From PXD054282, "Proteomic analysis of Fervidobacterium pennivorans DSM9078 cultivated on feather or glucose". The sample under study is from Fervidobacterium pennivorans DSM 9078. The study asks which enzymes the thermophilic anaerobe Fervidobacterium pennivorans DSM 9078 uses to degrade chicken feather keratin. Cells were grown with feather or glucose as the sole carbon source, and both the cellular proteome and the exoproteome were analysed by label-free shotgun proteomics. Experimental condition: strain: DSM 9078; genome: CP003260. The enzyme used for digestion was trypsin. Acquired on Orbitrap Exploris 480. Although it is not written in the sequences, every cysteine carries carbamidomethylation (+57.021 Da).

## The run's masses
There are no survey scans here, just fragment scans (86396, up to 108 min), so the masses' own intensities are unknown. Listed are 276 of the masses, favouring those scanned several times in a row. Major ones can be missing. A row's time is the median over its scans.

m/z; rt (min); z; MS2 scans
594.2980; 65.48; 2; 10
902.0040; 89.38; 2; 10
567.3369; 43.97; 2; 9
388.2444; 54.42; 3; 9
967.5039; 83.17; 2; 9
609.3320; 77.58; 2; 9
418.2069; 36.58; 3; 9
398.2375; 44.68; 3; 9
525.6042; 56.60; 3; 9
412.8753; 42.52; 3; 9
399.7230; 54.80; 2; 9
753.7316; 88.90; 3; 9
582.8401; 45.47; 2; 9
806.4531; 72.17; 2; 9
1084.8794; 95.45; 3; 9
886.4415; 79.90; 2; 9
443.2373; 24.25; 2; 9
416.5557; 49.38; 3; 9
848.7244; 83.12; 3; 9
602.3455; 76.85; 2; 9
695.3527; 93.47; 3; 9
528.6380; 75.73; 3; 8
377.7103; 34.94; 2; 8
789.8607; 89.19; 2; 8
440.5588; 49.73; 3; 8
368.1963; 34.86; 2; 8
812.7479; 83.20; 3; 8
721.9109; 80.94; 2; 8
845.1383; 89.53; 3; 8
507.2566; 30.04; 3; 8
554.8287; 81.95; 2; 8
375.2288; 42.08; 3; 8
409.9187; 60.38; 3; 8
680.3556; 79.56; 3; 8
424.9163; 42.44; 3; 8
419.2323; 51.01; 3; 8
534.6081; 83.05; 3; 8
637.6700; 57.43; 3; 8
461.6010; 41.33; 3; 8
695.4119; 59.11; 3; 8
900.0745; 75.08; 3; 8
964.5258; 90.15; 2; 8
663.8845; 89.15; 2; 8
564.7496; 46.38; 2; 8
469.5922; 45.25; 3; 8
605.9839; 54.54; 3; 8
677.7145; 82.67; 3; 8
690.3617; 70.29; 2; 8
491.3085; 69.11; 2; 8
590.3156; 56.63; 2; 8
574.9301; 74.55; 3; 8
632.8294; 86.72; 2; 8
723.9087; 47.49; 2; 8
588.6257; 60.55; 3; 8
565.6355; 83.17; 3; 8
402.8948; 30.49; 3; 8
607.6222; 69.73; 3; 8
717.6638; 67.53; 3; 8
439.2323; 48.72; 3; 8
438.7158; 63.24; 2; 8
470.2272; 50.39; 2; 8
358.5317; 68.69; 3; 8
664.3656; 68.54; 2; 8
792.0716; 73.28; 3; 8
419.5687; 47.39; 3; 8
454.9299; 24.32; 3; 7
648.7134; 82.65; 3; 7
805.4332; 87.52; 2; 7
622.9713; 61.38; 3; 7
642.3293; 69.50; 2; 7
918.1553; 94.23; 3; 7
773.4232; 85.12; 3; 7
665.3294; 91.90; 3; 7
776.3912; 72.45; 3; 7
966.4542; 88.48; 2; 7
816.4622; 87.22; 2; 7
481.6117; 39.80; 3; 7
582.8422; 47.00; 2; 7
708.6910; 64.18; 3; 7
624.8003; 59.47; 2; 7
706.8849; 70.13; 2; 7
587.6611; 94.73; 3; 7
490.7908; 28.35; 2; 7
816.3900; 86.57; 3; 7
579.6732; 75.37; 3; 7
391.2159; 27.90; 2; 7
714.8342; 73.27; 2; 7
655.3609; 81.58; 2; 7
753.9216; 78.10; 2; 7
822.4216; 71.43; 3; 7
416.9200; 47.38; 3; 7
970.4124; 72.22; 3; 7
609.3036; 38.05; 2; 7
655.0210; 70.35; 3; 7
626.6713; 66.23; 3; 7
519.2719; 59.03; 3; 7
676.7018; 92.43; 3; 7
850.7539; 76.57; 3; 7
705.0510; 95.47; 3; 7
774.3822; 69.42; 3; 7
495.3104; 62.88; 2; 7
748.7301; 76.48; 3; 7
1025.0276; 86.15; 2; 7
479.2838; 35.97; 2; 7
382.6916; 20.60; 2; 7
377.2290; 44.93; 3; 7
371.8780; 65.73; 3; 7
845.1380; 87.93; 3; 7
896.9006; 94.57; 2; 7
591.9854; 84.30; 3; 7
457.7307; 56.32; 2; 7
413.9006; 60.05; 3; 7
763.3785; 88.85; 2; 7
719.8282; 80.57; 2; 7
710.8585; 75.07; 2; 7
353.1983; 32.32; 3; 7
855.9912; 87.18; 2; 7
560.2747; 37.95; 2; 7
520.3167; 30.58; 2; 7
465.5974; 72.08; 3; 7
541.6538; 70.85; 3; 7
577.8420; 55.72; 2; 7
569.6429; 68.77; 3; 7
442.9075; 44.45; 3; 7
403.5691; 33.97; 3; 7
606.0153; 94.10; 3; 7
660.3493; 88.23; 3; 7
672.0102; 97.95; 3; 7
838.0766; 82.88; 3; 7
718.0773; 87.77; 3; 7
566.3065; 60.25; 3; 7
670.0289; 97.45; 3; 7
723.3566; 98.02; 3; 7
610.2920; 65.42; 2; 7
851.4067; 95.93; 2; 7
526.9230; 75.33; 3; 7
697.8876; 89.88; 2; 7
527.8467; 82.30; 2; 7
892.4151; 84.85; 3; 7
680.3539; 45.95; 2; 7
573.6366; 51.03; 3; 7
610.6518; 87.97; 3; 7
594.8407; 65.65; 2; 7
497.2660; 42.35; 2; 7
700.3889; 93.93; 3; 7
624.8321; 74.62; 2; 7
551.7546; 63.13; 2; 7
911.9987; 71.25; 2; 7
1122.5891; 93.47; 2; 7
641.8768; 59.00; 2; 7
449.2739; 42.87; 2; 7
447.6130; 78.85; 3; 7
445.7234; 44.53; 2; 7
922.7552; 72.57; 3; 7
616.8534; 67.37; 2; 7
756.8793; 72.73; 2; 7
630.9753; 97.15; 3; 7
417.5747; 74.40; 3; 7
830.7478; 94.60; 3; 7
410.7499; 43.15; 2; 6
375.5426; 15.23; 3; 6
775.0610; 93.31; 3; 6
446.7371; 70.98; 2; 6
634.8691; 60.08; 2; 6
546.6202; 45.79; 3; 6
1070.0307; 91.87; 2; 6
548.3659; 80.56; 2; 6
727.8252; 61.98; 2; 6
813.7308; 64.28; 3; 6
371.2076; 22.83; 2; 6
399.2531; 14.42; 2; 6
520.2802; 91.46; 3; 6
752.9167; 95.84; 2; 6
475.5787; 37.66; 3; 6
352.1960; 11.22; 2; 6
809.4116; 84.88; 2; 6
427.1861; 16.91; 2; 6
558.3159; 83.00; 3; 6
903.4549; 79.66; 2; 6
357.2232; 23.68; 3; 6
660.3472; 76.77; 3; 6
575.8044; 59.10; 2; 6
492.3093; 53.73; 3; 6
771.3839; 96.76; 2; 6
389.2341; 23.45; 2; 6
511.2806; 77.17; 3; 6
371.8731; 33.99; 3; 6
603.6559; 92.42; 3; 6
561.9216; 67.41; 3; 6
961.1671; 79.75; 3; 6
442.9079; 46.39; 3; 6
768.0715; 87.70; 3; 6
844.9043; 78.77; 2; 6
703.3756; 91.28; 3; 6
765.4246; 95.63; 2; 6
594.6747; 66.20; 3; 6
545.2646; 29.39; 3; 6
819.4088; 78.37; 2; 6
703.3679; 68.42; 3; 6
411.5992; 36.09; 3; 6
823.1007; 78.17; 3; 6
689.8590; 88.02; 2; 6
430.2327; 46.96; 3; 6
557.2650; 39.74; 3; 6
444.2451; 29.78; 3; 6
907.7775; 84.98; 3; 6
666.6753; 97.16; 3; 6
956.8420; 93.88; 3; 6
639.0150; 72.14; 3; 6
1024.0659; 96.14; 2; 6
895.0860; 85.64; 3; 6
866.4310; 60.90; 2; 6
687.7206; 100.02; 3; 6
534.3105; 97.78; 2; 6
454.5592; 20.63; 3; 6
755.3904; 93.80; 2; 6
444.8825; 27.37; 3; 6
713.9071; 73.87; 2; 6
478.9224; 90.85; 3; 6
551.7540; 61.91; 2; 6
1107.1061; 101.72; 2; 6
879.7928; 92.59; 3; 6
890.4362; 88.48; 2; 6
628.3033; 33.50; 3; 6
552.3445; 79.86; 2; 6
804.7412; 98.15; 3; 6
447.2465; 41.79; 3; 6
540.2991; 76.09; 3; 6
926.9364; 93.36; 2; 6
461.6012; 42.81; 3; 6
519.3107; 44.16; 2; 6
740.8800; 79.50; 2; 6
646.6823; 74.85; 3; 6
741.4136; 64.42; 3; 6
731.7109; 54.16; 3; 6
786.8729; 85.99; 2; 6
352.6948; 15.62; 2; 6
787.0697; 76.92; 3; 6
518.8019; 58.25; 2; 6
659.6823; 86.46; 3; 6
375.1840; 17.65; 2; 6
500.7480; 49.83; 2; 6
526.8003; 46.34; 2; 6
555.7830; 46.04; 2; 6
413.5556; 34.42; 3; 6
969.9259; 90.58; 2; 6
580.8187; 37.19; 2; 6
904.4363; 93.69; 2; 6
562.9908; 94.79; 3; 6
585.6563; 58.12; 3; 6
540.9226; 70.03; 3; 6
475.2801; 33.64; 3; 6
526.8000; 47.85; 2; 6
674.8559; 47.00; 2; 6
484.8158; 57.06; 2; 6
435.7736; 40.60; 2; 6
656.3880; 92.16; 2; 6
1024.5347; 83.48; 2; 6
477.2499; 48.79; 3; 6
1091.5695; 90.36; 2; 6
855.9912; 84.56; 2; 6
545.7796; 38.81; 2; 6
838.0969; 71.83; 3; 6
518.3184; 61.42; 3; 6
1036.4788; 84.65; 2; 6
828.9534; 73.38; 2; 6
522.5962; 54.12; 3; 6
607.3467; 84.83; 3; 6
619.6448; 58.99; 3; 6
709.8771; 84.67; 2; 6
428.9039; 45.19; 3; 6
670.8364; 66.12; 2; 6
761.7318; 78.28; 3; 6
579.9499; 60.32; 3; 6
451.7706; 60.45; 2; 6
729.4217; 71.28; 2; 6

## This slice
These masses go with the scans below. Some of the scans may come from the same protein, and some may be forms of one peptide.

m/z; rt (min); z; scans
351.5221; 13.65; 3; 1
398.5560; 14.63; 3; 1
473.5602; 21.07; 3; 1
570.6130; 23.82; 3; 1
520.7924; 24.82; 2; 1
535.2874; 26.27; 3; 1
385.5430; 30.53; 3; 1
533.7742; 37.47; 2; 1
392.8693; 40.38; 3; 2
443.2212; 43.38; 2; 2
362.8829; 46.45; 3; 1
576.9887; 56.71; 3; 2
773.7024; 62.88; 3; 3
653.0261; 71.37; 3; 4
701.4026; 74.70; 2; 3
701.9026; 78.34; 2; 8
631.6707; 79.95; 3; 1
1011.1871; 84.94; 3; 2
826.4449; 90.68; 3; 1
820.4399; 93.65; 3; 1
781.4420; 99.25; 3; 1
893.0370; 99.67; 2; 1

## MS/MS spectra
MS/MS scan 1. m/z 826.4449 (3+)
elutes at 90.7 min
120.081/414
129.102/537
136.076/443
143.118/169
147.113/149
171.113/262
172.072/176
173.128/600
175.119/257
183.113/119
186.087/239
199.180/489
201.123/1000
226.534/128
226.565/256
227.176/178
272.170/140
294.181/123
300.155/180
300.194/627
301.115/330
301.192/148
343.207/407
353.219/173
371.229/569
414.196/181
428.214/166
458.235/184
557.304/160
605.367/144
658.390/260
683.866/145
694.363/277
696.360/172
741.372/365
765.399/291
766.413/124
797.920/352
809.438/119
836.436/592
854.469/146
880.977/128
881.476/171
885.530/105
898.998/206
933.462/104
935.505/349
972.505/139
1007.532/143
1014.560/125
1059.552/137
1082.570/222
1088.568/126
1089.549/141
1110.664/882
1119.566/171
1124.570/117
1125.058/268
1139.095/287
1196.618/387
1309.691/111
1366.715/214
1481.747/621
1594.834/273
Hits:
* SLVAVNGEILN(deam)GINFVAAHVDAPR (confident)
Protein: M18 family aminopeptidase (Ferpe_0782, H9UBK6)
Assignments: {"immonium F": 120.081, "int(VA-CO)": 143.118, "int(VA)": 171.113, "int(NG)": 172.072, "a2+": 173.128, "y1+": 175.119, "b2-H2O+": 183.113, "int(IL-CO)": 199.180, "b2+": 201.123, "int(IL)": 227.176, "y2+": 272.170, "int(GEI)": 300.155, "b3+": 300.194, "int(NGE)": 301.115, "y3+": 343.207, "b4-H2O+": 353.219, "b4+": 371.229, "int(NGEI)": 414.196, "y4+": 458.235, "y5+": 557.304, "y13++": 683.866, "y6+": 694.363, "y14++": 741.372, "y7+": 765.399, "y15++": 797.920, "y8+": 836.436, "y16++": 854.469, "y9+": 935.505, "b21-NH3++": 1059.552, "y10+": 1082.570, "y22++": 1139.095, "y11+": 1196.618, "y12+": 1309.691, "y13+": 1366.715, "y14+": 1481.747, "y15+": 1594.834}

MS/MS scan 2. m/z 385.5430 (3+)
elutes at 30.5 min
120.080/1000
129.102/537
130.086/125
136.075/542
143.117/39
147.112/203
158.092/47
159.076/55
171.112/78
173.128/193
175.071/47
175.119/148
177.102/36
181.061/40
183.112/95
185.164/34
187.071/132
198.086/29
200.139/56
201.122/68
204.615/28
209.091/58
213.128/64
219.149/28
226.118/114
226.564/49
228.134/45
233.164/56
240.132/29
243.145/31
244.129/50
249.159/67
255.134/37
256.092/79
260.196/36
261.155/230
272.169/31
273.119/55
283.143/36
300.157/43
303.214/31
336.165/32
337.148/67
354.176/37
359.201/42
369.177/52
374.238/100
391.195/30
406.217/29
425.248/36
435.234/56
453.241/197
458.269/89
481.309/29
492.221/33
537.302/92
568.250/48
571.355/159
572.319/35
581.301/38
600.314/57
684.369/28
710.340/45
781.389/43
Hits:
* ENKVFYINK (likely)
Protein: M18 family aminopeptidase (Ferpe_0782, H9UBK6), if the peptide is right
Assignments: {"immonium F": 120.080, "y1-H2O+": 129.102, "y1-NH3+": 130.086, "immonium Y": 136.075, "y1+": 147.112, "int(IN-CO)": 200.139, "int(IN)": 228.134, "y2-H2O+": 243.145, "y2-NH3+": 244.129, "y2+": 261.155, "b3-H2O+": 354.176, "y3+": 374.238, "b6++": 391.195, "b4-H2O+": 453.241, "y4+": 537.302, "b5-H2O+": 600.314, "y5+": 684.369, "b6+": 781.389}

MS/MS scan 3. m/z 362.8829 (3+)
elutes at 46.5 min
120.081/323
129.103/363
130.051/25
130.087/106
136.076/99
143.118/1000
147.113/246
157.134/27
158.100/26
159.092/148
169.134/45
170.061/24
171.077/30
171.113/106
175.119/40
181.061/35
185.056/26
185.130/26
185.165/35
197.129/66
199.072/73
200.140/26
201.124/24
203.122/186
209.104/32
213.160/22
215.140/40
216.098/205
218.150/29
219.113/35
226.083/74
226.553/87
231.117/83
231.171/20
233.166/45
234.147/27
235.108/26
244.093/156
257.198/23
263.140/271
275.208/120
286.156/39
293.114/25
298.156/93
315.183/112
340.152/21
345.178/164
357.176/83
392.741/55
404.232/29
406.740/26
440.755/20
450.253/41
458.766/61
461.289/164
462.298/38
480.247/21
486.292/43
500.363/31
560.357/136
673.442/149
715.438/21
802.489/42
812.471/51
Hits:
* GLNELVWKK (confident)
Protein: M18 family aminopeptidase (Ferpe_0782, H9UBK6)
Assignments: {"y1-H2O+": 129.103, "y1-NH3+": 130.087, "a2+": 143.118, "y1+": 147.113, "immonium W": 159.092, "b2+": 171.113, "int(LV-CO)": 185.165, "int(LV)": 213.160, "int(NE-CO)": 216.098, "int(NE-H2O)": 226.083, "int(NE)": 244.093, "y2-H2O+": 257.198, "y2+": 275.208, "int(VW)": 286.156, "int(WK)": 315.183, "int(LNE)": 357.176, "y6-H2O++": 392.741, "y7-NH3++": 450.253, "y7++": 458.766, "y3+": 461.289, "y4+": 560.357, "y5+": 673.442, "y6+": 802.489}

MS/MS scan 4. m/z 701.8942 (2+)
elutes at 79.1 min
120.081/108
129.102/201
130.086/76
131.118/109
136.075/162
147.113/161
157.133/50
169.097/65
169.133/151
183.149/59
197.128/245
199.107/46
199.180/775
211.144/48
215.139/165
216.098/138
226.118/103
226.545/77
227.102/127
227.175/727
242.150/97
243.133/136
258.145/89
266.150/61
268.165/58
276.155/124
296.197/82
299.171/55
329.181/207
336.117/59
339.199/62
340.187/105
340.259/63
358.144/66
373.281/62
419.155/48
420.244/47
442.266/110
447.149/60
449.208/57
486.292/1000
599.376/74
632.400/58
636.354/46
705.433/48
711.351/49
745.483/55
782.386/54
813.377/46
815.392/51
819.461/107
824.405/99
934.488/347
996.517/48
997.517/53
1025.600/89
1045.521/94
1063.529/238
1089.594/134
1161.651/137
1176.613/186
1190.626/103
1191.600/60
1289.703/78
Hits:
* ILLEN(deam)GYIPIEK (possible)
* ILLEN(deam)GYIPLEK (possible)
The I/L forms fit the peaks equally well.
Protein: M18 family aminopeptidase (Ferpe_0782, H9UBK6)
Assignments (first sequence): {"y1-H2O+": 129.102, "y1-NH3+": 130.086, "immonium Y": 136.075, "y1+": 147.113, "int(IP-CO)": 183.149, "a2+": 199.180, "int(IP)": 211.144, "int(LE-CO)": 215.139, "b2+": 227.175, "int(LE)": 243.133, "y2-H2O+": 258.145, "y2+": 276.155, "int(N(deam)GY)": 336.117, "int(PIE)": 340.187, "b3+": 340.259, "y4+": 486.292, "y5+": 599.376, "y7+": 819.461, "y8+": 934.488, "b9-NH3+": 997.517, "y9-H2O+": 1045.521, "y9+": 1063.529, "y10+": 1176.613, "y11+": 1289.703}

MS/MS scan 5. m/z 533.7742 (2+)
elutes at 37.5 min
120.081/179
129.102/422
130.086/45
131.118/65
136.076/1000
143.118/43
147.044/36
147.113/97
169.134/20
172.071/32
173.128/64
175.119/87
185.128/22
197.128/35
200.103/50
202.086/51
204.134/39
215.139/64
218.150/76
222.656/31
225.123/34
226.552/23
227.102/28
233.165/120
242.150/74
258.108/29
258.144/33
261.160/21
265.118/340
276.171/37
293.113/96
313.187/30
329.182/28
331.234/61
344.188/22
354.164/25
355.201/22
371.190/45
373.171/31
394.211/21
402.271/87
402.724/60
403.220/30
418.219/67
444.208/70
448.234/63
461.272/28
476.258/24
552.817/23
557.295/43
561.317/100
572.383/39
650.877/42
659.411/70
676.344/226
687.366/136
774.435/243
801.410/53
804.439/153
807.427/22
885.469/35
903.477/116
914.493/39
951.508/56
Hits:
* YEDSGIALAK (confident)
Protein: M18 family aminopeptidase (Ferpe_0782, H9UBK6)
Assignments: {"y1-H2O+": 129.102, "y1-NH3+": 130.086, "immonium Y": 136.076, "y1+": 147.113, "int(IA)": 185.128, "y2+": 218.150, "int(GIA)": 242.150, "int(SGI)": 258.144, "a2+": 265.118, "b2+": 293.113, "int(SGIA)": 329.182, "y3+": 331.234, "int(DSGI)": 373.171, "y4+": 402.271, "y6+": 572.383, "y7+": 659.411, "y8+": 774.435, "y9-H2O+": 885.469, "y9+": 903.477}

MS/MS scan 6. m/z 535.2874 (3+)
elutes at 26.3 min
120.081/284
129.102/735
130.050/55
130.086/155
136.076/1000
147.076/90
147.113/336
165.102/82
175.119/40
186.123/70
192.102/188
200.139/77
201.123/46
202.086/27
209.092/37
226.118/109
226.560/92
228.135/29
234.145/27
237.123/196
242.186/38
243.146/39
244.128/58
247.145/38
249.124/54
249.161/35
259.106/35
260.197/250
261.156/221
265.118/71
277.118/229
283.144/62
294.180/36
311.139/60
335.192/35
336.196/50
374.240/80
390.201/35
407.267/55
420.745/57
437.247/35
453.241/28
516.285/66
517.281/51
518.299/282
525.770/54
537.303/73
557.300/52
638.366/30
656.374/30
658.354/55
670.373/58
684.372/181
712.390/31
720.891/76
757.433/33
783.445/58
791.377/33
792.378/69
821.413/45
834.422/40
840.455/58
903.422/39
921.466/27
Hits:
* YTGKENKVFYINK (confident)
Protein: M18 family aminopeptidase (Ferpe_0782, H9UBK6)
Assignments: {"immonium F": 120.081, "y1-H2O+": 129.102, "y1-NH3+": 130.086, "immonium Y": 136.076, "y1+": 147.113, "int(GK)": 186.123, "int(IN-CO)": 200.139, "int(IN)": 228.135, "a2+": 237.123, "y2-H2O+": 243.146, "y2-NH3+": 244.128, "int(VF)": 247.145, "y2+": 261.156, "b2+": 265.118, "int(FY-CO)": 283.144, "int(FY)": 311.139, "y3+": 374.240, "b9-NH3++": 525.770, "y4+": 537.303, "y11++": 670.373, "y5+": 684.372, "y12++": 720.891, "y6+": 783.445, "b7+": 821.413}

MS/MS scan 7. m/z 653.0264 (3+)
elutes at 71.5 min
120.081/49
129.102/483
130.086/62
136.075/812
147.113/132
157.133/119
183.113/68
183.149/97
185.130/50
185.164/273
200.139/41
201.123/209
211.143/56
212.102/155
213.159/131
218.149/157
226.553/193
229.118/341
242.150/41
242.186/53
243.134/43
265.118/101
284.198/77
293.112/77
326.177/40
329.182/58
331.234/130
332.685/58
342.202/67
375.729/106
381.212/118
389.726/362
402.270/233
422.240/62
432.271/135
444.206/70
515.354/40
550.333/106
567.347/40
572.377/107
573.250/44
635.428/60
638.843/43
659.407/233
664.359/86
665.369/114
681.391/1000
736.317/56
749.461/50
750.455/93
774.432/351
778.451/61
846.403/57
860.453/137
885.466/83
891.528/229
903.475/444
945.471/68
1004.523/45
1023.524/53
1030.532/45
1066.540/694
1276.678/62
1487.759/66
Against scan 5, this peptide measures about 890.52 Da heavier. Recurring here: scan 5's y1+, y2+, y3+, y4+, y6+, y7+, y8+ and y9+.
Hits:
* IDLKPNPLYEDSGIALAK (confident)
Protein: M18 family aminopeptidase (Ferpe_0782, H9UBK6)
Assignments: {"y1-H2O+": 129.102, "y1-NH3+": 130.086, "immonium Y": 136.075, "y1+": 147.113, "int(PL-CO)": 183.149, "y2-H2O+": 200.139, "a2+": 201.123, "int(PL)": 211.143, "int(PN)": 212.102, "y2+": 218.149, "b2+": 229.118, "int(GIA)": 242.150, "int(LK)": 242.186, "int(YE-CO)": 265.118, "int(YE)": 293.112, "int(SGIA)": 329.182, "y3+": 331.234, "b6-NH3++": 332.685, "b3+": 342.202, "b7-NH3++": 381.212, "b7++": 389.726, "y4+": 402.270, "int(PNPL)": 422.240, "y5+": 515.354, "b5+": 567.347, "y6+": 572.377, "y12++": 638.843, "y7+": 659.407, "b6-NH3+": 664.359, "b6+": 681.391, "y8+": 774.432, "b7+": 778.451, "y9-H2O+": 885.466, "b8+": 891.528, "y9+": 903.475, "y10+": 1066.540, "y12+": 1276.678, "y14+": 1487.759}

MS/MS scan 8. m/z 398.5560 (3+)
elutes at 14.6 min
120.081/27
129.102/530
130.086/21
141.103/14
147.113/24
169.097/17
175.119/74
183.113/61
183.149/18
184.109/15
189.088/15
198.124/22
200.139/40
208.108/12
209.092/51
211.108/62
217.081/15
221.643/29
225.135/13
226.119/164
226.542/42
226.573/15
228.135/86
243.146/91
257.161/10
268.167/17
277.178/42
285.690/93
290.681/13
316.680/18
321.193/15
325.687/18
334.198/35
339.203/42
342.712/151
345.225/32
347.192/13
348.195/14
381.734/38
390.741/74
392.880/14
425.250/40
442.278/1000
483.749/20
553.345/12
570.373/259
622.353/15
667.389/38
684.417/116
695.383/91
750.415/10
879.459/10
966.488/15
Hits:
* KVSEQFKAEK (probable)
Protein: M18 family aminopeptidase (Ferpe_0782, H9UBK6)
Assignments: {"immonium F": 120.081, "y1-H2O+": 129.102, "y1-NH3+": 130.086, "y1+": 147.113, "y3+": 347.192, "prec-NH3+++": 392.880, "y8++": 483.749, "y5+": 622.353, "y6+": 750.415, "y7+": 879.459, "y8+": 966.488}

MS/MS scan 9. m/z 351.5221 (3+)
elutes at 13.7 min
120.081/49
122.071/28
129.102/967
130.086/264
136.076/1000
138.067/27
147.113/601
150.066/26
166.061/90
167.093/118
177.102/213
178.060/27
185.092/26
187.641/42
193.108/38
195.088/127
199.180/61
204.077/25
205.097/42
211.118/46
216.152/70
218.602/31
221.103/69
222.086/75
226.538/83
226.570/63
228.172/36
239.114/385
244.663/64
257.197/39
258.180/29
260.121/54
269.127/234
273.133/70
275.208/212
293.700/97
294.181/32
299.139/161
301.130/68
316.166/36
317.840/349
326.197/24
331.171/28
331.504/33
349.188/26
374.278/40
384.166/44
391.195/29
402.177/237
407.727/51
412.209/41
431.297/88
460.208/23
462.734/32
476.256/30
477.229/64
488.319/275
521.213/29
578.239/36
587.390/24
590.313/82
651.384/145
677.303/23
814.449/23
Hits:
* THYYGGVKK (confident)
Protein: M18 family aminopeptidase (Ferpe_0782, H9UBK6)
Assignments: {"y1-H2O+": 129.102, "y1-NH3+": 130.086, "immonium Y": 136.076, "y1+": 147.113, "y3++": 187.641, "a2+": 211.118, "y4++": 216.152, "b2-H2O+": 221.103, "int(VK)": 228.172, "b2+": 239.114, "y5++": 244.663, "y2-H2O+": 257.197, "y2-NH3+": 258.180, "int(HY-CO)": 273.133, "y2+": 275.208, "int(HY)": 301.130, "y8+++": 317.840, "y6++": 326.197, "y3+": 374.278, "b3-H2O+": 384.166, "b3+": 402.177, "y7++": 407.727, "y4+": 431.297, "y8++": 476.256, "y5+": 488.319, "int(HYYG)": 521.213, "y6+": 651.384, "y7+": 814.449}

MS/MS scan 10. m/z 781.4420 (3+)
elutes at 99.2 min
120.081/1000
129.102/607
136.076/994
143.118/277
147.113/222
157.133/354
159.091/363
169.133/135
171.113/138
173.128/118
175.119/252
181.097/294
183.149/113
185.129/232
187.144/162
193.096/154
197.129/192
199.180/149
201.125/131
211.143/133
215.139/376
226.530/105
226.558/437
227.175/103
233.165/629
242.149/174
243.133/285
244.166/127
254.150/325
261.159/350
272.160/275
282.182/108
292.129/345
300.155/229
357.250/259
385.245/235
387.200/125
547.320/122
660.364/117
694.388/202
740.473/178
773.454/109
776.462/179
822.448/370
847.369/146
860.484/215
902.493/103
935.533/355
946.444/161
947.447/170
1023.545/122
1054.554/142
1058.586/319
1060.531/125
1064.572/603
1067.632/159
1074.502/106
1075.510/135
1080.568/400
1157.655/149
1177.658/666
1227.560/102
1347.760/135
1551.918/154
Hits:
* YQWLSLPLALVGVVVKENGEK (probable)
Protein: M18 family aminopeptidase (Ferpe_0782, H9UBK6)
Assignments: {"y1-H2O+": 129.102, "immonium Y": 136.076, "y1+": 147.113, "immonium W": 159.091, "b2+": 292.129, "y15++": 776.462, "y8+": 902.493, "y10+": 1058.586, "y11+": 1157.655, "y15+": 1551.918}
Probably mixed in: LTGIIEIQFGTTIR, 2+, precursor 781.45. Ions: y1+ 175.119, b2+ 215.139, b3+ 272.160, b4+ 385.245, y5+ 547.320, y6+ 694.388, y7+ 822.448, y8+ 935.533, y9+ 1064.572, y10+ 1177.658, y12+ 1347.760

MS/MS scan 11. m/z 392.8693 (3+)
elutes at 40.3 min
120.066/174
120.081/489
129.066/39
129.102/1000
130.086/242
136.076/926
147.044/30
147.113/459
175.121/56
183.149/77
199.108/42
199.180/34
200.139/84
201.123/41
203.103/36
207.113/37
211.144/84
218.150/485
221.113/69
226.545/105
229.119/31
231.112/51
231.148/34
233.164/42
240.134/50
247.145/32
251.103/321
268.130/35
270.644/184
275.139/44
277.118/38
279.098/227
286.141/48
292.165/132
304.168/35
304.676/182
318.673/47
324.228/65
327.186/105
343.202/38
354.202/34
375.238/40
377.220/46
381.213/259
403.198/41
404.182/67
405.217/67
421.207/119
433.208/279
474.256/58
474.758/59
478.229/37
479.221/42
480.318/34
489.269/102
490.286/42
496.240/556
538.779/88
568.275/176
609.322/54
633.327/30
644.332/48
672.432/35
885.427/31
Hits:
* YKEFIDYAK (confident)
Protein: M18 family aminopeptidase (Ferpe_0782, H9UBK6)
Assignments: {"immonium F": 120.081, "y1-H2O+": 129.102, "y1-NH3+": 130.086, "immonium Y": 136.076, "y1+": 147.113, "y2-H2O+": 200.139, "y2-NH3+": 201.123, "y2+": 218.150, "int(ID)": 229.119, "int(DY-CO)": 251.103, "b2-NH3+": 275.139, "int(EF)": 277.118, "int(DY)": 279.098, "b2+": 292.165, "y3+": 381.213, "b3-H2O+": 403.198, "b3-NH3+": 404.182, "b3+": 421.207, "y4-H2O+": 478.229, "y4+": 496.240, "b4+": 568.275, "y5+": 609.322, "y7+": 885.427}

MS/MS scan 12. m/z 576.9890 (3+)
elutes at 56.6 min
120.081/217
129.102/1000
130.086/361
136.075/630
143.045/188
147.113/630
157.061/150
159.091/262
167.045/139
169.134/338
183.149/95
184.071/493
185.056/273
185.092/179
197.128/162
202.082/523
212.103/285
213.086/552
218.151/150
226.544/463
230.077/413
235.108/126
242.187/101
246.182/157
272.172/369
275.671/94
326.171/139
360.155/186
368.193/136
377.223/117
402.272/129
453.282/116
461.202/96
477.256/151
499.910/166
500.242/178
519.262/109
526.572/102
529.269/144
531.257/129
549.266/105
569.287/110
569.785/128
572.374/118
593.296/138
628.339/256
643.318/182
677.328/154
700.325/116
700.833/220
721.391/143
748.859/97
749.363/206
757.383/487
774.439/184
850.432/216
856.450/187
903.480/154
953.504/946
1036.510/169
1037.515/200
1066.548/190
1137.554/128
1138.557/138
Relative to scan 7, the neutral mass is about 228.11 Da lighter. Shared peaks include scan 7's y1+, y2+, y4+, y6+, y8+, y9+ and y10+. Moved by the same mass, divided by the ion's charge: scan 7's b6+ to 453.282 (b4+ here), b7++ to 275.671 (b5++ here).
Hits:
* LKPNPLYEDSGIALAK (confident)
Protein: M18 family aminopeptidase (Ferpe_0782, H9UBK6)
Assignments: {"y1-H2O+": 129.102, "y1-NH3+": 130.086, "immonium Y": 136.075, "y1+": 147.113, "y2+": 218.151, "b2+": 242.187, "b5++": 275.671, "y4+": 402.272, "b4+": 453.282, "y6+": 572.374, "y8+": 774.439, "y9+": 903.480, "y10+": 1066.548}

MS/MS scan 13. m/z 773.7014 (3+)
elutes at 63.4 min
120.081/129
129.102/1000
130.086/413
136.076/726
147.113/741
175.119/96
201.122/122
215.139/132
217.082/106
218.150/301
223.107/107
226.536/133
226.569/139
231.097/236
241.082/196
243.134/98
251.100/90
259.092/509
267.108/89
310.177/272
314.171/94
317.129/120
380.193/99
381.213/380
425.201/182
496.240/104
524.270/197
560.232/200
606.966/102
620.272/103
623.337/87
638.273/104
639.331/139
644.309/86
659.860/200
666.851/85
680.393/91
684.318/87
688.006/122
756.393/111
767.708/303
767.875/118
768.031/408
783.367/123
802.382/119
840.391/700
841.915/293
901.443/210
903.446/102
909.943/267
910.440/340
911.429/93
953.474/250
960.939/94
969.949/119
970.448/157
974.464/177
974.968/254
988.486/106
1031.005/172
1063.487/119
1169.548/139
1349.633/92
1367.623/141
Compared with scan 11, this peptide measures about 1142.50 Da heavier. The peaks in common include scan 11's y1+, y2+, y3+ and y4+.
Hits:
* EEIEHFSDRYKEFIDYAK (confident)
Protein: M18 family aminopeptidase (Ferpe_0782, H9UBK6)
Assignments: {"immonium F": 120.081, "y1-H2O+": 129.102, "y1-NH3+": 130.086, "immonium Y": 136.076, "y1+": 147.113, "y2-NH3+": 201.122, "int(EI-CO)": 215.139, "y2+": 218.150, "a2+": 231.097, "b2-H2O+": 241.082, "int(EI)": 243.134, "b2+": 259.092, "int(EH)": 267.108, "int(IEH)": 380.193, "y3+": 381.213, "y4+": 496.240, "b5-H2O+": 620.272, "b5+": 638.273, "y10++": 666.851, "y6+": 756.393, "y12++": 767.875, "prec-NH3+++": 768.031, "y14++": 909.943, "y14++ M+1": 910.440, "b15-H2O++": 960.939, "b15++": 969.949, "b15++ M+1": 970.448, "y15++": 974.464, "y15++ M+1": 974.968, "y16++": 1031.005}

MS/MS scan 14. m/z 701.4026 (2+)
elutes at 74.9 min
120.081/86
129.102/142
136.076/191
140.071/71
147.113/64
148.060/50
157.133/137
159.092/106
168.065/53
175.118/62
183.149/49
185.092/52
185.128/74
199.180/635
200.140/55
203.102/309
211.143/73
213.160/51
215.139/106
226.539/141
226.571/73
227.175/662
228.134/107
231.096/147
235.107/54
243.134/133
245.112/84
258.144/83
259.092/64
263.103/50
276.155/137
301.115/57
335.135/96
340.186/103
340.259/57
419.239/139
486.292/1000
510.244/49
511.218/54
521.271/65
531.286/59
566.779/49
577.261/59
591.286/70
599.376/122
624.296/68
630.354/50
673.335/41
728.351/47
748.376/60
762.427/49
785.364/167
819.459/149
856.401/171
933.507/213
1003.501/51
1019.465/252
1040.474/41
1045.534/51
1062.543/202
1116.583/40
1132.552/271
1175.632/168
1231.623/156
Hits:
* ILLENGYIPIEK (possible)
* ILLENGYIPLEK (possible)
The I/L forms fit the peaks equally well.
Protein: M18 family aminopeptidase (Ferpe_0782, H9UBK6)
Assignments (first sequence): {"y1-H2O+": 129.102, "immonium Y": 136.076, "y1+": 147.113, "int(IP-CO)": 183.149, "a2+": 199.180, "int(IP)": 211.143, "int(LE-CO)": 215.139, "b2+": 227.175, "int(LE)": 243.134, "y2-H2O+": 258.144, "y2+": 276.155, "int(ENG)": 301.115, "int(NGY)": 335.135, "int(PIE)": 340.186, "b3+": 340.259, "y4+": 486.292, "y5+": 599.376, "y7+": 819.459, "y8+": 933.507, "y9+": 1062.543, "y10+": 1175.632}
Probably mixed in: TEQGDLNLVLYAGHGDFPR, 3+, precursor 701.35. Ions: y1+ 175.118, b2+ 231.096, y3+ 419.239, y5+ 591.286, y6+ 728.351, y7+ 785.364, y8+ 856.401, y9+ 1019.465, y10+ 1132.552, y11+ 1231.623

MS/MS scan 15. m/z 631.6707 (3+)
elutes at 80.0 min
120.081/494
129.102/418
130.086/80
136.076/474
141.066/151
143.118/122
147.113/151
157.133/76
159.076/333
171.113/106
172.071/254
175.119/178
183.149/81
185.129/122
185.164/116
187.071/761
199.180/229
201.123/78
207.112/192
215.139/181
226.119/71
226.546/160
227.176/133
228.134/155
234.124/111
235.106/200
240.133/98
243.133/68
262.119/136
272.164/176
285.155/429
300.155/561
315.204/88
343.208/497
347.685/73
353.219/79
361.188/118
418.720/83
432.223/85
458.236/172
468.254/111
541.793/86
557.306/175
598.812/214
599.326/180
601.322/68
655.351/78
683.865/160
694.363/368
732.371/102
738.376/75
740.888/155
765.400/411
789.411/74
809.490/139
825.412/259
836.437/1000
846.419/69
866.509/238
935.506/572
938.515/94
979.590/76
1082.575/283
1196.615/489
Against scan 1, this peptide measures about 584.32 Da lighter. Shared peaks include that scan's y5+, y6+, y7+, y8+, y9+, y10+, y11+ and y13++.
Hits:
* GEILNGINFVAAHVDAPR (confident)
Protein: M18 family aminopeptidase (Ferpe_0782, H9UBK6)
Assignments: {"immonium F": 120.081, "int(GI-CO)": 143.118, "a2+": 159.076, "int(GI)": 171.113, "int(NG)": 172.071, "y1+": 175.119, "b2+": 187.071, "int(IL-CO)": 199.180, "int(EI-CO)": 215.139, "int(IL)": 227.176, "int(LN)": 228.134, "int(NF-CO)": 234.124, "int(EI)": 243.133, "int(NF)": 262.119, "a3+": 272.164, "int(LNG)": 285.155, "b3+": 300.155, "y3+": 343.208, "y6++": 347.685, "int(NFV)": 361.188, "y8++": 418.720, "int(GINF)": 432.223, "y4+": 458.236, "y9++": 468.254, "y10++": 541.793, "y5+": 557.306, "y11++": 598.812, "y12++": 655.351, "y13++": 683.865, "y6+": 694.363, "y14-NH3++": 732.371, "y14++": 740.888, "y7+": 765.400, "y8+": 836.437, "y9+": 935.506, "y10+": 1082.575, "y11+": 1196.615}

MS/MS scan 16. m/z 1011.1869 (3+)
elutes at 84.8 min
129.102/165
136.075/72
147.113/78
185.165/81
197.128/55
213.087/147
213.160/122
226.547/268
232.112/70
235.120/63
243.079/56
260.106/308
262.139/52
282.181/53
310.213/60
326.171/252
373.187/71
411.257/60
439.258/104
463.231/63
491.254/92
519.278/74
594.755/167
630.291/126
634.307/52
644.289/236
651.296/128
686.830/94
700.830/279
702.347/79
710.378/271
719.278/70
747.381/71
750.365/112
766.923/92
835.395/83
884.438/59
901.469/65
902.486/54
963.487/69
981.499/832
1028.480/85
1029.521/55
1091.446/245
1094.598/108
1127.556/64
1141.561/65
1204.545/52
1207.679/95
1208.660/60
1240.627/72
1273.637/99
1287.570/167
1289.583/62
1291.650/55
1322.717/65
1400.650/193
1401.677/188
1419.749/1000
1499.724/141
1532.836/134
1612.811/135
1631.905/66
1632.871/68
Hits:
* VCIGCEEKDPVLVLPDLLPHLDKEDK (confident)
Protein: M18 family aminopeptidase (Ferpe_0782, H9UBK6)
Assignments: {"y1-H2O+": 129.102, "y1+": 147.113, "int(VL-CO)": 185.165, "int(PV)": 197.128, "int(DP)": 213.087, "int(VL)": 213.160, "a2+": 232.112, "int(PH)": 235.120, "b2+": 260.106, "y2+": 262.139, "int(PVL)": 310.213, "int(LPD)": 326.171, "b3+": 373.187, "int(LPDL)": 439.258, "int(PHLD)": 463.231, "y8++": 491.254, "y4+": 519.278, "b10++": 594.755, "y5+": 634.307, "b11++": 644.289, "b12++": 700.830, "y12++": 710.378, "b6+": 719.278, "y6+": 747.381, "b13++": 750.365, "y13++": 766.923, "y7+": 884.438, "y8-H2O+": 963.487, "y8+": 981.499, "b9+": 1091.446, "y9+": 1094.598, "y10+": 1207.679, "b11+": 1287.570, "b12+": 1400.650, "y12+": 1419.749, "b13+": 1499.724, "y13+": 1532.836, "b14+": 1612.811, "y14+": 1631.905}

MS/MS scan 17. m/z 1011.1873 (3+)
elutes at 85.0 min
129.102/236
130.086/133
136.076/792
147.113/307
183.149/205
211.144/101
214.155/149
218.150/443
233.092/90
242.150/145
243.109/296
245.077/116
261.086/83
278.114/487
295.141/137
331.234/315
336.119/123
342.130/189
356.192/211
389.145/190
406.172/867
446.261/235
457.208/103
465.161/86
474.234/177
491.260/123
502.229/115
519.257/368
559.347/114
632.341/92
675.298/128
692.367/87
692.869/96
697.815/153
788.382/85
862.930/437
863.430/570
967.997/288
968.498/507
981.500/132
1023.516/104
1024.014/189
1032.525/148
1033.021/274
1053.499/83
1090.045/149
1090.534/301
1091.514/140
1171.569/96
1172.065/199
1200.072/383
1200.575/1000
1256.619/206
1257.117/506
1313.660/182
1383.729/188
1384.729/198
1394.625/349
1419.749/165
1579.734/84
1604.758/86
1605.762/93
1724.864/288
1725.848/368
Same precursor as scan 16 and at about the same time. Shared peaks include scan 16's y1+, y8+, y8++ and y12+.
Hits:
* VCIGCEEKDPVLVLPDLLPHLDKEDK (possible)
Protein: M18 family aminopeptidase (Ferpe_0782, H9UBK6), if the peptide is right
Assignments: {"y1-H2O+": 129.102, "y1-NH3+": 130.086, "y1+": 147.113, "y8++": 491.260, "y8+": 981.500, "y12+": 1419.749}
Probably mixed in: YNQLLGYDEPIPEDGYRGEYVIDIAK, 3+, precursor 1010.83. Ions: y2+ 218.150, b2+ 278.114, y3+ 331.234, b3+ 406.172, y4+ 446.261, b4+ 519.257, y5+ 559.347, b5+ 632.341, y12+ 1383.729

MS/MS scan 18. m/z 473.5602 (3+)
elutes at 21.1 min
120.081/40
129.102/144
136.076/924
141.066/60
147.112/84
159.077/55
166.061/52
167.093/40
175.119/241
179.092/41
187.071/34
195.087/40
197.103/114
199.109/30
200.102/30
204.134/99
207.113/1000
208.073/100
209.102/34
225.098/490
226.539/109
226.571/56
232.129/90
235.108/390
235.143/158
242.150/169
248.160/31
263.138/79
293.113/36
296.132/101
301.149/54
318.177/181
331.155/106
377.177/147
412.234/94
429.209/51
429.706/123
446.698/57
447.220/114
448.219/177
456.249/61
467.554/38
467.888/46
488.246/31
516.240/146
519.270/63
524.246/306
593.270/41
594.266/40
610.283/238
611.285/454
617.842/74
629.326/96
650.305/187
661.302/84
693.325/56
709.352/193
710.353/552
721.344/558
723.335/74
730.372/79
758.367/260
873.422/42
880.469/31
Hits:
* TREEIEHFSDR (confident)
Protein: M18 family aminopeptidase (Ferpe_0782, H9UBK6)
Assignments: {"immonium F": 120.081, "y1+": 175.119, "y5++": 331.155, "y3+": 377.177, "b7++": 448.219, "prec-H2O+++": 467.554, "prec-NH3+++": 467.888, "a4+": 488.246, "b4+": 516.240, "y4+": 524.246, "b5+": 629.326, "y10-H2O++": 650.305, "y5+": 661.302, "a6+": 730.372, "b6+": 758.367}
Probably mixed in: AYVYENGK, 2+, precursor 472.23. Ions: y1+ 147.112, y2+ 204.134, b2+ 235.108, y3+ 318.177, y4+ 447.220, y5+ 610.283, y6+ 709.352

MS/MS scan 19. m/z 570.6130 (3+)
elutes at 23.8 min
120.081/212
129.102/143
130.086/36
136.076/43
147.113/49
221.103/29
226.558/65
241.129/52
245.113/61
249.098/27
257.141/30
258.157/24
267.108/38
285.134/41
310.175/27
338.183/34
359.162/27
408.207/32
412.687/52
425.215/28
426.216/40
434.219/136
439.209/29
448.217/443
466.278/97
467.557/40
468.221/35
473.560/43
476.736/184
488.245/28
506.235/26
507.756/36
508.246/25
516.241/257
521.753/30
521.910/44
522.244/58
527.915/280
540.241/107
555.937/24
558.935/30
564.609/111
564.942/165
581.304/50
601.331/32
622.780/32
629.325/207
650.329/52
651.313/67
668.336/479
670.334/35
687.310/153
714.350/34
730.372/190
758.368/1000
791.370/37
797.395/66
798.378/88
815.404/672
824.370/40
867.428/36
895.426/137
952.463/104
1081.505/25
Relative to scan 18, the neutral mass is about 291.16 Da heavier. Shared peaks include that scan's b4+, b5+, b6+ and b7++. Shifted by that mass, divided by the ion's charge: that scan's y1+ to 466.278 (y3+ here), y3+ to 668.336 (y5+ here), y4+ to 815.404 (y6+ here), y5+ to 952.463 (y7+ here), y5++ to 476.736 (y7++ here).
Hits:
* TREEIEHFSDRYK (confident)
Protein: M18 family aminopeptidase (Ferpe_0782, H9UBK6)
Assignments: {"immonium F": 120.081, "y1-H2O+": 129.102, "y1-NH3+": 130.086, "immonium Y": 136.076, "y1+": 147.113, "b2-NH3+": 241.129, "int(EH-H2O)": 249.098, "int(HF-CO)": 257.141, "b2+": 258.157, "int(EH)": 267.108, "int(HF)": 285.134, "y2+": 310.175, "y6++": 408.207, "b7-H2O++": 439.209, "b7++": 448.217, "y3+": 466.278, "y7-NH3++": 468.221, "y7++": 476.736, "a4+": 488.245, "int(FSDR)": 506.235, "b4+": 516.241, "b8++": 521.753, "prec-H2O+++": 564.609, "prec-NH3+++": 564.942, "y4+": 581.304, "a5+": 601.331, "b10++": 622.780, "b5+": 629.325, "y5-H2O+": 650.329, "y5-NH3+": 651.313, "y5+": 668.336, "a6+": 730.372, "b6+": 758.368, "y6-H2O+": 797.395, "y6-NH3+": 798.378, "y6+": 815.404, "a7+": 867.428, "b7+": 895.426, "y7+": 952.463, "y8+": 1081.505}

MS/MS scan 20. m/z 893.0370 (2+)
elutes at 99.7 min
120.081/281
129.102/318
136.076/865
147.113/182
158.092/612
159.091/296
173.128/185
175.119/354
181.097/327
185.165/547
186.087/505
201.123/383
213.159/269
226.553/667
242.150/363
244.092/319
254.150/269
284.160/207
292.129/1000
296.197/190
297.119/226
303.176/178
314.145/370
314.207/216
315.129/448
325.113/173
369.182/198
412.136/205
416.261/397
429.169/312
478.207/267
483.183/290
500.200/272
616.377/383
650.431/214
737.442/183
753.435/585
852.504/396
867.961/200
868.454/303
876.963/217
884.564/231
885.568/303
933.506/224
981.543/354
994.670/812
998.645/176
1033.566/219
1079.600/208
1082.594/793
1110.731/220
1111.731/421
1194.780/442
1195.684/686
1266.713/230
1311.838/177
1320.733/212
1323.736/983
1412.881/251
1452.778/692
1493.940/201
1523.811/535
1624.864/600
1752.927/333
Compared with scan 10, the neutral mass is about 557.24 Da lighter. Recurring here: scan 10's b2+ and y1+. Shifted by that mass: scan 10's y15+ to 994.670 (y10+ here).
Hits:
* YQWLSLPLALVGVVVK (probable)
Protein: M18 family aminopeptidase (Ferpe_0782, H9UBK6)
Assignments: {"y1-H2O+": 129.102, "immonium Y": 136.076, "y1+": 147.113, "immonium W": 159.091, "b2+": 292.129, "int(LSL-H2O)": 296.197, "int(LSL)": 314.207, "b3+": 478.207, "y10+": 994.670, "y12+": 1194.780, "b11-H2O+": 1266.713, "b12-H2O+": 1323.736, "y14+": 1493.940}
Probably mixed in: NAQDAISLIQTAEGALTEVHSILQR, 3+, precursor 893.47. Ions: y1+ 175.119, b2+ 186.087, y2+ 303.176, b3+ 314.145, y3+ 416.261, b4+ 429.169, y5+ 616.377, y6+ 753.435, y7+ 852.504, y8+ 981.543, y9+ 1082.594, y10+ 1195.684, y13+ 1452.778, y14+ 1523.811, y15+ 1624.864, y16+ 1752.927

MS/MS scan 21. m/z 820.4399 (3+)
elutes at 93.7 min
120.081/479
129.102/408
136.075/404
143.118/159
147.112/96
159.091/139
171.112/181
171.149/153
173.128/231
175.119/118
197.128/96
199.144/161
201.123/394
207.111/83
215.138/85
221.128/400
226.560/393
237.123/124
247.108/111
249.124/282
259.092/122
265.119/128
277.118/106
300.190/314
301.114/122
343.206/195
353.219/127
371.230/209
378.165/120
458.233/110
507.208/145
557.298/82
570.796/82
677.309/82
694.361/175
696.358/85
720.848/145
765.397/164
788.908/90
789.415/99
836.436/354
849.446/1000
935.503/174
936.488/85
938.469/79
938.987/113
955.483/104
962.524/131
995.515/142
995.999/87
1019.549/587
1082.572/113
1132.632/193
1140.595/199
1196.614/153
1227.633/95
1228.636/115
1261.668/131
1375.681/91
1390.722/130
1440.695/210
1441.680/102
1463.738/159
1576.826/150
Relative to scan 1, the neutral mass is about 18.01 Da lighter. The peaks in common include scan 1's y4+, y5+, y6+, y7+, y8+, y9+, y10+ and y11+. Shifted by that mass, divided by the ion's charge: that scan's y14+ to 1463.738, y15+ to 1576.826, y15++ to 788.908.
Hits:
* SLVAVNGEILN(-nh3)GINFVAAHVDAPR (likely)
Protein: M18 family aminopeptidase (Ferpe_0782, H9UBK6), if the peptide is right
Assignments: {"immonium F": 120.081, "a2+": 173.128, "y1+": 175.119, "b2+": 201.123, "b3+": 300.190, "int(NGE)": 301.114, "y3+": 343.206, "b4-H2O+": 353.219, "b4+": 371.230, "y4+": 458.233, "y5+": 557.298, "y6+": 694.361, "y7+": 765.397, "y15++": 788.908, "y15++ M+1": 789.415, "y8+": 836.436, "y9+": 935.503, "y19++": 995.515, "y10+": 1082.572, "y11+": 1196.614, "y14+": 1463.738, "y15+": 1576.826}

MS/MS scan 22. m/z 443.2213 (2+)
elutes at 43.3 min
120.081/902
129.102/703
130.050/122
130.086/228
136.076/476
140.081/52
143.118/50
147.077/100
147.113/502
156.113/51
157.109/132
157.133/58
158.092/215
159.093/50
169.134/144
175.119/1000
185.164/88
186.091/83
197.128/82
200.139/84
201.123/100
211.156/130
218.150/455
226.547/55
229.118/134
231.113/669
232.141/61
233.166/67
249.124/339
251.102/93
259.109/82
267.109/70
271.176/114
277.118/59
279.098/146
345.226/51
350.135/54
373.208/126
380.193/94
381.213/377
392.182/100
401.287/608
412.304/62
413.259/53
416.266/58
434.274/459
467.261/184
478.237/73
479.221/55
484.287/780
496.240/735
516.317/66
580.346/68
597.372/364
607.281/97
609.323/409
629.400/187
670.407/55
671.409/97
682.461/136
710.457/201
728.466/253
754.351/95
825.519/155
Against scan 11, the neutral mass is about 291.16 Da lighter. Recurring here: that scan's y1+, y2+, y3+, y4+ and y5+. Shifted by that mass: that scan's b4+ to 277.118 (b2+ here).
Hits:
* EFIDYAK (confident)
Protein: M18 family aminopeptidase (Ferpe_0782, H9UBK6)
Assignments: {"immonium F": 120.081, "y1-H2O+": 129.102, "y1-NH3+": 130.086, "immonium Y": 136.076, "y1+": 147.113, "y2-H2O+": 200.139, "y2-NH3+": 201.123, "y2+": 218.150, "a2+": 249.124, "b2-H2O+": 259.109, "b2+": 277.118, "int(DYA)": 350.135, "y3+": 381.213, "int(IDY)": 392.182, "y4+": 496.240, "y5+": 609.323}
Probably mixed in: RVLDILR, 2+, precursor 442.79. Ions: y1+ 175.119, y3+ 401.287, b4+ 484.287, y4+ 516.317, b5+ 597.372, y5+ 629.400, b6+ 710.457, y6+ 728.466

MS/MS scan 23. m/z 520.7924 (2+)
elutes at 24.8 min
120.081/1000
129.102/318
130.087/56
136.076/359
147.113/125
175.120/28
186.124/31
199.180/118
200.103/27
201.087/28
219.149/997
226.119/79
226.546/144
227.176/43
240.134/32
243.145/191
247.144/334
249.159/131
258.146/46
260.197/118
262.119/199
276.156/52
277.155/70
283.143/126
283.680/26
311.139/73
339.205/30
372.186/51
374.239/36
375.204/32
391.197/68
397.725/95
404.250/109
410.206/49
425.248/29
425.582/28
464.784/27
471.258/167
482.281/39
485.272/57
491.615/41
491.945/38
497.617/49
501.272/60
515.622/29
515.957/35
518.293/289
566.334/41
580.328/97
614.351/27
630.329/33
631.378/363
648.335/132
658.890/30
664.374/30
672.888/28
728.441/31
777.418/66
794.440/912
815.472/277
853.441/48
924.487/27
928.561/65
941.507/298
Hits:
* VFYINKEK (confident)
Protein: M18 family aminopeptidase (Ferpe_0782, H9UBK6)
Assignments: {"immonium F": 120.081, "y1-H2O+": 129.102, "y1-NH3+": 130.087, "immonium Y": 136.076, "y1+": 147.113, "a2+": 219.149, "int(NK)": 243.145, "b2+": 247.144, "int(YI-CO)": 249.159, "y2-H2O+": 258.146, "y2+": 276.156, "int(YI)": 277.155, "int(FY-CO)": 283.143, "int(FY)": 311.139, "int(NKE)": 372.186, "int(YIN)": 391.197, "y6++": 397.725, "y3+": 404.250, "b3+": 410.206, "y7++": 471.258, "int(INKE)": 485.272, "y4-NH3+": 501.272, "y4+": 518.293, "y5-NH3+": 614.351, "y5+": 631.378, "y6-NH3+": 777.418, "y6+": 794.440, "y7-NH3+": 924.487, "y7+": 941.507}

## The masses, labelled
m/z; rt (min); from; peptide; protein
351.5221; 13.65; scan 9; THYYGGVKK; M18 family aminopeptidase (H9UBK6)
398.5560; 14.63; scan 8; KVSEQFKAEK; M18 family aminopeptidase (H9UBK6)
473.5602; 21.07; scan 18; TREEIEHFSDR; M18 family aminopeptidase (H9UBK6)
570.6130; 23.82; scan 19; TREEIEHFSDRYK; M18 family aminopeptidase (H9UBK6)
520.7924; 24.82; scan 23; VFYINKEK; M18 family aminopeptidase (H9UBK6)
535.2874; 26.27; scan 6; YTGKENKVFYINK; M18 family aminopeptidase (H9UBK6)
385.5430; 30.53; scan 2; ENKVFYINK (uncertain); M18 family aminopeptidase (H9UBK6), if the peptide is right
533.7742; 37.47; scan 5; YEDSGIALAK; M18 family aminopeptidase (H9UBK6)
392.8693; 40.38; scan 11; YKEFIDYAK; M18 family aminopeptidase (H9UBK6)
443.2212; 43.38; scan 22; EFIDYAK; M18 family aminopeptidase (H9UBK6)
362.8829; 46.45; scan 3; GLNELVWKK; M18 family aminopeptidase (H9UBK6)
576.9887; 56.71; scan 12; LKPNPLYEDSGIALAK; M18 family aminopeptidase (H9UBK6)
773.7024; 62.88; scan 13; EEIEHFSDRYKEFIDYAK; M18 family aminopeptidase (H9UBK6)
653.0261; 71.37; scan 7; IDLKPNPLYEDSGIALAK; M18 family aminopeptidase (H9UBK6)
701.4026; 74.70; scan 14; ILLENGYIPIEK (I or L uncertain); M18 family aminopeptidase (H9UBK6)
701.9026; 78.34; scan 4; ILLEN(deam)GYIPIEK (I or L uncertain); M18 family aminopeptidase (H9UBK6)
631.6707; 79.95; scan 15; GEILNGINFVAAHVDAPR; M18 family aminopeptidase (H9UBK6)
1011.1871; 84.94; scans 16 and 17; VCIGCEEKDPVLVLPDLLPHLDKEDK; M18 family aminopeptidase (H9UBK6)
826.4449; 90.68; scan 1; SLVAVNGEILN(deam)GINFVAAHVDAPR; M18 family aminopeptidase (H9UBK6)
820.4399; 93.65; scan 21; SLVAVNGEILN(-nh3)GINFVAAHVDAPR (uncertain); M18 family aminopeptidase (H9UBK6), if the peptide is right
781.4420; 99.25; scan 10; YQWLSLPLALVGVVVKENGEK; M18 family aminopeptidase (H9UBK6)
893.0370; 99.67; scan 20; YQWLSLPLALVGVVVK; M18 family aminopeptidase (H9UBK6)

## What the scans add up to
- Scans 1, 3, 4, 5, 6, 7, 8, 9, 10, 11, 12, 13, 14, 15, 16, 18, 19, 20, 22 and 23: 19 peptides of M18 family aminopeptidase (Ferpe_0782, H9UBK6). These scans cover residues 2-10, 12-31, 43-141 and 144-179 of its 447 residues. Scans 2, 17 and 21 may belong here too.